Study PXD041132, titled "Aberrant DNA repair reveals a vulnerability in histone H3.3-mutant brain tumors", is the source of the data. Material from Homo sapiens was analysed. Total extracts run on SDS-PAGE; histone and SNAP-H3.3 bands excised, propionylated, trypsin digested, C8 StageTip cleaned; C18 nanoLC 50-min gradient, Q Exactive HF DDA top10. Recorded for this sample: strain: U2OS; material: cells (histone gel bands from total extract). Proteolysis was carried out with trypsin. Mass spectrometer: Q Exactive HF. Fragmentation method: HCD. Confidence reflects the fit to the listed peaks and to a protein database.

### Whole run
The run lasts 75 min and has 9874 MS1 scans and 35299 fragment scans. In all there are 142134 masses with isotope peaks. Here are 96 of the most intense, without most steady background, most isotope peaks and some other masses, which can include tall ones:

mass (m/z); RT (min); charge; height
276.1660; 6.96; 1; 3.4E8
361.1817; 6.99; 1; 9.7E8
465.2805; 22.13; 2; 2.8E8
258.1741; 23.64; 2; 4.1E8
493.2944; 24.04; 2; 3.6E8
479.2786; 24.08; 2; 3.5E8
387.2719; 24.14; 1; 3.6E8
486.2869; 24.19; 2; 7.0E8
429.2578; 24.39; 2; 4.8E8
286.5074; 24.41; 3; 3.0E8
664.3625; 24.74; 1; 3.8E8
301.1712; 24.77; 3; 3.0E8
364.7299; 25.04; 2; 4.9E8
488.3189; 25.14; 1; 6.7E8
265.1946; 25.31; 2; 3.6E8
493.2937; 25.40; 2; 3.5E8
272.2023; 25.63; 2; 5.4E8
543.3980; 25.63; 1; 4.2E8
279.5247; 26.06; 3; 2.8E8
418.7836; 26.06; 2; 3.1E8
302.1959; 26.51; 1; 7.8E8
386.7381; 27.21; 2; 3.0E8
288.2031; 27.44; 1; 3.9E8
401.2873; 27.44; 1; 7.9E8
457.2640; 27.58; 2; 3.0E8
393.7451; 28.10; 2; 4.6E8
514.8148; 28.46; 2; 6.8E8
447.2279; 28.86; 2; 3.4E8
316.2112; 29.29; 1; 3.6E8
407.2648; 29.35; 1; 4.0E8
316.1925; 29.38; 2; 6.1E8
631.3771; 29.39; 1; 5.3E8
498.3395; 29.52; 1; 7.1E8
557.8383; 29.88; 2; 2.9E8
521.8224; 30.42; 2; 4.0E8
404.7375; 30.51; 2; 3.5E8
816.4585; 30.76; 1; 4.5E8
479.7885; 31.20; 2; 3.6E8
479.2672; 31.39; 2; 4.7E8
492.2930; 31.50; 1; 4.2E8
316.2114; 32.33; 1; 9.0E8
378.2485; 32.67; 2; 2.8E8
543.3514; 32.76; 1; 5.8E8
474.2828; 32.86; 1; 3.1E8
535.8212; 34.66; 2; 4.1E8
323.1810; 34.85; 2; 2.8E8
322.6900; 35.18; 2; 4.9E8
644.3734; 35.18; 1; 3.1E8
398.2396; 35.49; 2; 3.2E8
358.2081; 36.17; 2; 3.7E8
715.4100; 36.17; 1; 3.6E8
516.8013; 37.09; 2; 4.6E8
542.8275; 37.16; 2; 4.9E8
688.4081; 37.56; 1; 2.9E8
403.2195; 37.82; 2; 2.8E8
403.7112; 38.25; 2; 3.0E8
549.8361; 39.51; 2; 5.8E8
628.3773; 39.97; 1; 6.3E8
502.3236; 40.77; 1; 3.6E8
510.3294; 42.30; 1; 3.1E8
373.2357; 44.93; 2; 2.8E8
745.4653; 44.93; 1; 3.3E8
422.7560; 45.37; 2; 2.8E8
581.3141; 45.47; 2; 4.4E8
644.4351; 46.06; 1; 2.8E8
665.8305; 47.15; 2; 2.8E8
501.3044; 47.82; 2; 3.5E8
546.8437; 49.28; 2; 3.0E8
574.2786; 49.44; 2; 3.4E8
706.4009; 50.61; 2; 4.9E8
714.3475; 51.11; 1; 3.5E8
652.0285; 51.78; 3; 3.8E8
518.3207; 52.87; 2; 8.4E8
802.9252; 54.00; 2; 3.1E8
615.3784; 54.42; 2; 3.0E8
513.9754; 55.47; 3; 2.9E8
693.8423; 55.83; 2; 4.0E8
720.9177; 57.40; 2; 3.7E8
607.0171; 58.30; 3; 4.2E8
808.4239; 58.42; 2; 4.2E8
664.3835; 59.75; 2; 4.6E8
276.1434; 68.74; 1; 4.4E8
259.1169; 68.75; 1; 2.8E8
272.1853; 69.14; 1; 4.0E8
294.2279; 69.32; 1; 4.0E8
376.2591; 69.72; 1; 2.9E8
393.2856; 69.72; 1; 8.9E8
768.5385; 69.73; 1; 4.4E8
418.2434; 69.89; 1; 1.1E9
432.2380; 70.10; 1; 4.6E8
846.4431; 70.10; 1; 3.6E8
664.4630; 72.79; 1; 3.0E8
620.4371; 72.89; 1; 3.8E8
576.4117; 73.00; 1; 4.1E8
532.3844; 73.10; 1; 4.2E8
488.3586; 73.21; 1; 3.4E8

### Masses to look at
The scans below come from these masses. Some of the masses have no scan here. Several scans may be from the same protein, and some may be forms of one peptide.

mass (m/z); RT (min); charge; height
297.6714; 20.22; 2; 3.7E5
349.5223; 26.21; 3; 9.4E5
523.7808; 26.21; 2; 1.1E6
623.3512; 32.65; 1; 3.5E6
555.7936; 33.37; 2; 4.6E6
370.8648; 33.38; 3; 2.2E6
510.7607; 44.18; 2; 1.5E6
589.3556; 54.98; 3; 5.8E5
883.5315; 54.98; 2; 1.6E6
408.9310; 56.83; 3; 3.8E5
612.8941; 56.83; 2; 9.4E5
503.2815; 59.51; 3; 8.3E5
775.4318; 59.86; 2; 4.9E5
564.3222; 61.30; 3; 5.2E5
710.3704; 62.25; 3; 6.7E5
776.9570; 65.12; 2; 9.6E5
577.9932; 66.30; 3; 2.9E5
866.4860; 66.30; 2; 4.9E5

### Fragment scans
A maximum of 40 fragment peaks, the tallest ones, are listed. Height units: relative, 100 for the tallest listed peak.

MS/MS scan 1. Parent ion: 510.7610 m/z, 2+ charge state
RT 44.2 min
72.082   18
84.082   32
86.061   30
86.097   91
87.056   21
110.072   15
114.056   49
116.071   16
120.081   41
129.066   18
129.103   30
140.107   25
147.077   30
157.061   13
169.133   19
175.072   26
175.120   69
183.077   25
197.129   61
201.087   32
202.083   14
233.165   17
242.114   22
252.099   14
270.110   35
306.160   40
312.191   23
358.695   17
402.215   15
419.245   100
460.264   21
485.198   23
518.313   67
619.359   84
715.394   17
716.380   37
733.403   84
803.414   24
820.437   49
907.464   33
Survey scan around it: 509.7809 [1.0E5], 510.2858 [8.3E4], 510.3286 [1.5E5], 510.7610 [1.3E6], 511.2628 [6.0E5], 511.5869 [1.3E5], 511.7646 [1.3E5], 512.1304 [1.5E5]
Labelled peaks:
175.12 → y1 +R
306.16 → y2 +M
419.25 → y3 +L
518.31 → y4 +V
619.36 → y5 +T
733.40 → y6 +N
820.44 → y7 +S
907.46 → y8 +S
114.06 → b1 +(ac)-A
201.09 → b2 +S
402.22 → y3-17
715.39 → y6-18
716.38 → y6-17
358.70 → y6-17(2+)
803.41 → y7-17
183.08 → b2-18
270.11 → b3-18
485.20 → b5-18
86.06 → a1
147.08 → int. SS-28
157.06 → int. SS-18
175.07 → int. SS
202.08 → int. SN
72.08 → imm V
86.10 → imm L/I
87.06 → imm N
Sequences that fit:
1. (ac)-ASSNTVLMR	99%

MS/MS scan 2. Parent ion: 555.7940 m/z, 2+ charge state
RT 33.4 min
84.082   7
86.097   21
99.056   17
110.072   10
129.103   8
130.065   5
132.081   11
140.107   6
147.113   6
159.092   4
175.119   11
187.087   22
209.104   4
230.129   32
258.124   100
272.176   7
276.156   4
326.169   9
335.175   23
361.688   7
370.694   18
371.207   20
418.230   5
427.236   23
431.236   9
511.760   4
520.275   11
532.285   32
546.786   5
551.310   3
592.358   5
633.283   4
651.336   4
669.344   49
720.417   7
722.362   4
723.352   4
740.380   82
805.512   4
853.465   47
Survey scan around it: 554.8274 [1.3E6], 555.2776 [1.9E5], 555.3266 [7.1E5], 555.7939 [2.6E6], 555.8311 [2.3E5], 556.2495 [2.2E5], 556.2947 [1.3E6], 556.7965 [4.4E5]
Labelled peaks:
175.12 → y1 +R
431.24 → y3 +QQ
532.29 → y4 +T
669.34 → y5 +H
335.18 → y5(2+)
740.38 → y6 +A
370.69 → y6(2+)
853.47 → y7 +I
427.24 → y7(2+)
520.28 → y8(2+) +W
258.12 → b2 +AW
371.21 → b3 +I
651.34 → y5-18
326.17 → y5-18(2+)
723.35 → y6-17
361.69 → y6-18(2+)
418.23 → y7-18(2+)
511.76 → y8-17(2+)
230.13 → a2
546.79 → prec-18(2+)
209.10 → int. AH
86.10 → imm L/I
110.07 → imm H
159.09 → imm W
Sequences that fit:
1. AWIAHTQQR	99%

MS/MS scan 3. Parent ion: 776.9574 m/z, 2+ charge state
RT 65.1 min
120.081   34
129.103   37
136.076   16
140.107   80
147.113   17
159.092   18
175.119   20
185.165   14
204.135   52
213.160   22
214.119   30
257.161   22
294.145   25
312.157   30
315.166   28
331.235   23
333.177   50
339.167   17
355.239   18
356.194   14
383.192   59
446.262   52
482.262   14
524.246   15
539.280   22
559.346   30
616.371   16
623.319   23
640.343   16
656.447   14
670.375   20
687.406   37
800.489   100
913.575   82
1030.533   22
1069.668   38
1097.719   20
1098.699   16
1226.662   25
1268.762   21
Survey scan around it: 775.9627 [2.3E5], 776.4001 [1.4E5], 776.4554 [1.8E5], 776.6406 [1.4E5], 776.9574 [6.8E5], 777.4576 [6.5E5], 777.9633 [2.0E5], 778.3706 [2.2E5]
Labelled peaks:
147.11 → y1 +K
204.14 → y2 +G
333.18 → y3 +E
446.26 → y4 +I
559.35 → y5 +L
687.41 → y6 +Q
800.49 → y7 +I
913.58 → y8 +I
1268.76 → y11 +GNK(prop)
214.12 → b3 +VGG
640.34 → b7
315.17 → y3-18
670.38 → y6-17
623.32 → b7-17
129.10 → a2
356.19 → int. GNK(prop)
Sequences that fit:
1. VGGAGNK(prop)IIQLIEGK	90%

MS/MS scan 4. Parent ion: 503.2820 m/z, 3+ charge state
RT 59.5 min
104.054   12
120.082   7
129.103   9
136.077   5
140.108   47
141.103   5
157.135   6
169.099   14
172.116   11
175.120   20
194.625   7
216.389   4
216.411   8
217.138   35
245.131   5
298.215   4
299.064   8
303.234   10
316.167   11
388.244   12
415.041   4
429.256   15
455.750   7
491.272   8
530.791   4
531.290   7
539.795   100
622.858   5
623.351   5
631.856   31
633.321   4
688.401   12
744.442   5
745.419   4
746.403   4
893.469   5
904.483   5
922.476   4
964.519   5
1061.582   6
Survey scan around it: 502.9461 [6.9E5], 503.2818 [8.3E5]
Labelled peaks:
175.12 → y1 +R
388.24 → y3 +GR
194.63 → y3(2+)
455.75 → y7(2+)
491.27 → y8(2+) +A
539.80 → y9(2+) +P
631.86 → y10(2+) +K(prop)
688.40 → y11(2+) +L
245.13 → b2 +ML
429.26 → b3 +K(prop)
633.32 → y5-17
745.42 → y6-18
746.40 → y6-17
893.47 → y7-17
530.79 → y9-18(2+)
622.86 → y10-18(2+)
623.35 → y10-17(2+)
217.14 → a2
141.10 → int. PA-28
169.10 → int. PA
298.22 → int. LK(prop)
316.17 → int. PAF
104.05 → imm M
120.08 → imm F
531.29 → y9-18(2+) M+1
Sequences that fit:
1. MLK(prop)PAFIFDGRR picked at isotope +1	90%

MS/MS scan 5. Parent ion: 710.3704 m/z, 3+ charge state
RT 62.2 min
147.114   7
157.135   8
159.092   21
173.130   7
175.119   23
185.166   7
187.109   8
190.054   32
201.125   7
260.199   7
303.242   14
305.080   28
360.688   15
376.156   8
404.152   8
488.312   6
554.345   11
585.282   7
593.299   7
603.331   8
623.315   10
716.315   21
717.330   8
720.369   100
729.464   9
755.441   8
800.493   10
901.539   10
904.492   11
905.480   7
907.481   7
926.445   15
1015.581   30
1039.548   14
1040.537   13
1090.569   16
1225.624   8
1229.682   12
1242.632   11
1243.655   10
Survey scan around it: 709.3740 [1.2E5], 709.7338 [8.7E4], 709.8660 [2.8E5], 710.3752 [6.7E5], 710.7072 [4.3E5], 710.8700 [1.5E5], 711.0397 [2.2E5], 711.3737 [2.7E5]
Labelled peaks:
175.12 → y1 +R
623.32 → y5
720.37 → y6 +P
360.69 → y6(2+)
904.49 → y7 +K(prop)
1090.57 → y8 +W
585.28 → b5
716.32 → b6 +M
1039.55 → b9 +PLI
1225.62 → b10 +W
159.09 → imm W
Sequences that fit:
1. AVYHNMPLIWK(prop)PGYLDR	90%

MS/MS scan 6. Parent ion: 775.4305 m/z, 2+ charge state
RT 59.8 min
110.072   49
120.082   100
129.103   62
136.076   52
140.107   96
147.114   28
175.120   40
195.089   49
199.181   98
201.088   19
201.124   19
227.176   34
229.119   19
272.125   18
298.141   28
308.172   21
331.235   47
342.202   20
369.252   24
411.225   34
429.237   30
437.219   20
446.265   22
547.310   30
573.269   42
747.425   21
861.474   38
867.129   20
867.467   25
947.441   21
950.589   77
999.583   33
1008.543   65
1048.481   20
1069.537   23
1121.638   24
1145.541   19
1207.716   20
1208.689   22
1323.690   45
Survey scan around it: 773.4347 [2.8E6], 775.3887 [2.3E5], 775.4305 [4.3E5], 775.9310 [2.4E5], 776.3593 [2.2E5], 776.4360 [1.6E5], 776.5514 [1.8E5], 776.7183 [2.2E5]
Labelled peaks:
147.11 → y1 +K
331.24 → y2 +K(prop)
446.27 → y3 +D
547.31 → y4 +T
747.43 → y6 +TV
861.47 → y7 +N
1008.54 → y8 +F
1121.64 → y9 +L
1323.69 → y11 +DS
227.18 → b2 +II
342.20 → b3 +D
429.24 → b4 +S
129.10 → y1-18
411.23 → b4-18
199.18 → a2
201.12 → int. SL
229.12 → int. ID
120.08 → imm F
Sequences that fit:
1. IIDSLFNTVTDK(prop)K	90%

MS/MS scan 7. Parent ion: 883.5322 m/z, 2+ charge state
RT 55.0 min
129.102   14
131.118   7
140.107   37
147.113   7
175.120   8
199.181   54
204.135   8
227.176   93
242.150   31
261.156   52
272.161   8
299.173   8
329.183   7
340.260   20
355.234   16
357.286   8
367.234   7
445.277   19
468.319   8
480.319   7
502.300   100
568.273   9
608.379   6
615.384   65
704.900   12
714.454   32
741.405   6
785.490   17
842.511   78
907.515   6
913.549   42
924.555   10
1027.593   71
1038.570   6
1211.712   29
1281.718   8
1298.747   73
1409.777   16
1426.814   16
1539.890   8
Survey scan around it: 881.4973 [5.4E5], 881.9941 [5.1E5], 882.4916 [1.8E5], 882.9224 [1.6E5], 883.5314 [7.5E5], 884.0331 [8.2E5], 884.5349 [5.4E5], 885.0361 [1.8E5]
Labelled peaks:
147.11 → y1 +K
204.14 → y2 +G
261.16 → y3 +G
445.28 → y4 +K(prop)
502.30 → y5 +G
615.38 → y6 +I
714.45 → y7 +V
785.49 → y8 +A
842.51 → y9 +G
913.55 → y10 +A
1027.59 → y11 +N
1211.71 → y12 +K(prop)
1298.75 → y13 +S
1426.81 → y14 +Q
1539.89 → y15 +L
227.18 → b2 +IL
340.26 → b3 +L
468.32 → b4 +Q
924.56 → b8
129.10 → y1-18
1281.72 → y13-17
1409.78 → y14-17
704.90 → y14-18(2+)
199.18 → a2
242.15 → int. LQ
272.16 → int. SK(prop)
299.17 → int. K(prop)N
329.18 → int. LQS
355.23 → int. LLQ
Sequences that fit:
1. ILLQSK(prop)NAGAVIGK(prop)GGK	90%

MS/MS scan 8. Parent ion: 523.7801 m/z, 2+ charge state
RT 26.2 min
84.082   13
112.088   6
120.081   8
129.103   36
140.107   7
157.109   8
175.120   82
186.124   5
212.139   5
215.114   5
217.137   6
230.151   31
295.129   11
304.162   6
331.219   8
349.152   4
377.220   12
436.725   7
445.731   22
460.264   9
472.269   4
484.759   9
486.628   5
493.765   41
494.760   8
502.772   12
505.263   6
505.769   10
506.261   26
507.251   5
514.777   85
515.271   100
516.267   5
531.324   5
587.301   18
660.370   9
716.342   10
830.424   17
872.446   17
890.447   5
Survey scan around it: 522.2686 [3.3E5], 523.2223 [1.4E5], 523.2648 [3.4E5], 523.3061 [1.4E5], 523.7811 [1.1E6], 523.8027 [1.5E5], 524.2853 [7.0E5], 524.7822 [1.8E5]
Labelled peaks:
175.12 → y1 +R
331.22 → y2 +R
460.26 → y3 +E
472.27 → b4
587.30 → b5 +D
716.34 → b6 +E
872.45 → b7 +R
436.73 → b7(2+)
157.11 → y1-18
217.14 → a2
514.78 → prec-18(2+)
515.27 → prec-17(2+)
112.09 → imm R-17
Sequences that fit:
1. MLARDERR	90%

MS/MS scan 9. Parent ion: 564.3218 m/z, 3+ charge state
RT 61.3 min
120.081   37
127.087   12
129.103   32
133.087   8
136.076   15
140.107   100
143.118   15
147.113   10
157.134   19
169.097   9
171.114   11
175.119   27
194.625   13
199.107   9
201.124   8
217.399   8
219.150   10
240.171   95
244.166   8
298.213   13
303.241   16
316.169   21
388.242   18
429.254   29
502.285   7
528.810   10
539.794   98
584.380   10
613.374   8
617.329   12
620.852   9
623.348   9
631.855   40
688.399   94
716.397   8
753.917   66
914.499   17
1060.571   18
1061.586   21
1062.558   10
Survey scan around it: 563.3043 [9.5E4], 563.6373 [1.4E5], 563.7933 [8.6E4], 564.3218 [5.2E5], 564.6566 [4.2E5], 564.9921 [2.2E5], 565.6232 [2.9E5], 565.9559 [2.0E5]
Labelled peaks:
175.12 → y1 +R
388.24 → y3 +GR
194.63 → y3(2+)
539.79 → y9(2+)
631.86 → y10(2+) +K(prop)
688.40 → y11(2+) +L
753.92 → y12(2+) +M
316.17 → b2 +K(prop)M
429.25 → b3 +L
613.37 → b4 +K(prop)
1060.57 → y9-18
623.35 → y10-17(2+)
157.13 → a1
169.10 → int. PA
298.21 → int. LK(prop)
120.08 → imm F
Sequences that fit:
1. K(prop)MLK(prop)PAFIFDGRR	90%

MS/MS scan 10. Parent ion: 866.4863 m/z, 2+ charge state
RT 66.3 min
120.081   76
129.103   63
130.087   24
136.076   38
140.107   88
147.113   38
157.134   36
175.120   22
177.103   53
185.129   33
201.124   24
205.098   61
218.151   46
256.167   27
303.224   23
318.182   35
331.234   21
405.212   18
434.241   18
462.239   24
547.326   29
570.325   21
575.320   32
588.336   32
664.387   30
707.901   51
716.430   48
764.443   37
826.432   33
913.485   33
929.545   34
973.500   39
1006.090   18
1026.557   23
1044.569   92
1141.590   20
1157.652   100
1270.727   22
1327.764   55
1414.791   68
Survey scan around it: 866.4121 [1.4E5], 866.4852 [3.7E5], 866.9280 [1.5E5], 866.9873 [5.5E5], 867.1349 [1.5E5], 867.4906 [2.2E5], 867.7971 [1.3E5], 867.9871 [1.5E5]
Labelled peaks:
147.11 → y1 +K
218.15 → y2 +A
331.23 → y3 +L
588.34 → y5 +QE
716.43 → y6 +K
929.55 → y8 +NV
1044.57 → y9 +D
1157.65 → y10 +L
1270.73 → y11 +L
1327.76 → y12 +G
664.39 → y12(2+)
1414.79 → y13 +S
707.90 → y13(2+)
764.44 → y14(2+) +L
205.10 → b2 +GF
318.18 → b3 +L
405.21 → b4 +S
462.24 → b5 +G
575.32 → b6 +L
129.10 → y1-18
130.09 → y1-17
201.12 → y2-17
570.33 → y5-18
1026.56 → y9-18
177.10 → a2
434.24 → a5
547.33 → a6
157.13 → int. LA-28
185.13 → int. LA
120.08 → imm F
Sequences that fit:
1. GFLSGLLDNVKQELAK	99%

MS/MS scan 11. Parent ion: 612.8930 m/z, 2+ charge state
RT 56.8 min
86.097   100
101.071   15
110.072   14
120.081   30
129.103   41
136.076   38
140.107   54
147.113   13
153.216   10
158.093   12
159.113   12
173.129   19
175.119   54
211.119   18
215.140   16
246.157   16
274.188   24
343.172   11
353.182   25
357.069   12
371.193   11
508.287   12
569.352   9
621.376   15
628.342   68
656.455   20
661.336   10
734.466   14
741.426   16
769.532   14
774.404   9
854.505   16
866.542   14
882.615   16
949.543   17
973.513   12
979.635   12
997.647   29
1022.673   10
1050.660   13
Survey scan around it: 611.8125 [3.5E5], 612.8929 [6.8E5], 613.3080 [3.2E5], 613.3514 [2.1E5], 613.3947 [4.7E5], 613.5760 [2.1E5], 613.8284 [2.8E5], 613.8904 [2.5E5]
Labelled peaks:
175.12 → y1 +R
246.16 → y2 +A
656.46 → y5 +K(prop)LL
769.53 → y6 +I
882.62 → y7 +L
997.65 → y8 +D
343.17 → b3 +ARD
569.35 → b5 +LI
866.54 → b7 +K(prop)L
979.64 → b8 +L
1050.66 → b9 +A
158.09 → y1-17
211.12 → b2-17
1022.67 → a9
86.10 → imm L/I
Sequences that fit:
1. ARDLIK(prop)LLAR	90%

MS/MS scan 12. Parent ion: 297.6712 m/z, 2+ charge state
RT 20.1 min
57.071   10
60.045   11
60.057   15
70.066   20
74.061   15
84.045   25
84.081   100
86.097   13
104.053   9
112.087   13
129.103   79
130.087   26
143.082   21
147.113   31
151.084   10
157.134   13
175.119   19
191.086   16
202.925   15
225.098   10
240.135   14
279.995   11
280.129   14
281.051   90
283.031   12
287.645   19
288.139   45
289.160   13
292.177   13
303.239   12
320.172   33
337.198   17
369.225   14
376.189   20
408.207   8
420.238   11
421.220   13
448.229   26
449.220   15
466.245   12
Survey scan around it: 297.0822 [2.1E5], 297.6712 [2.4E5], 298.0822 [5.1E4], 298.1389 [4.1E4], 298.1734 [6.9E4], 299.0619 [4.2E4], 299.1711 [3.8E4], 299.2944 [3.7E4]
Labelled peaks: none made
Sequences that fit: no confident match

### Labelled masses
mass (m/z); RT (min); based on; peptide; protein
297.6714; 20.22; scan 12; no label; -
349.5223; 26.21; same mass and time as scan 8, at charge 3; MLARDERR; RCN3
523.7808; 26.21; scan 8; MLARDERR; RCN3
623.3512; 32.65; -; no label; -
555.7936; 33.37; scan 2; AWIAHTQQR; RCN3
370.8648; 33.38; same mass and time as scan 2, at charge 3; AWIAHTQQR; RCN3
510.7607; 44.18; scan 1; (ac)-ASSNTVLMR; BPNT1
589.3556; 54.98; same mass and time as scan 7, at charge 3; ILLQSK(prop)NAGAVIGK(prop)GGK; HNRNPK
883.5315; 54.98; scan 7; ILLQSK(prop)NAGAVIGK(prop)GGK; HNRNPK
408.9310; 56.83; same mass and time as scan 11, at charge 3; ARDLIK(prop)LLAR; KRR1
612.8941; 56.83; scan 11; ARDLIK(prop)LLAR; KRR1
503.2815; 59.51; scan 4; MLK(prop)PAFIFDGRR picked at isotope +1; UGDH
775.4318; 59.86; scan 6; IIDSLFNTVTDK(prop)K; UGDH
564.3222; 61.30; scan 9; K(prop)MLK(prop)PAFIFDGRR; UGDH
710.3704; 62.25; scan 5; AVYHNMPLIWK(prop)PGYLDR; MRPS27
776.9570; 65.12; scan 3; VGGAGNK(prop)IIQLIEGK; BPNT1
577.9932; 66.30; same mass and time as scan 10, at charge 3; GFLSGLLDNVKQELAK; TIMM44
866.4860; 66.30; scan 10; GFLSGLLDNVKQELAK; TIMM44

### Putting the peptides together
- Scans 1 and 3: 2 peptides of 3'(2'),5'-bisphosphate nucleotidase 1 (BPNT1, O95861). These scans cover residues 2-10 and 218-232 of its 308 residues.
- Scans 2 and 8: 2 peptides of Reticulocalbin-3 (RCN3, Q96D15). These scans cover residues 104-112 and 164-171 of its 328 residues.
- Scans 4, 6 and 9: 3 peptides of UDP-glucose 6-dehydrogenase (UGDH, O60701). These scans cover residues 318-330 and 431-443 of its 494 residues.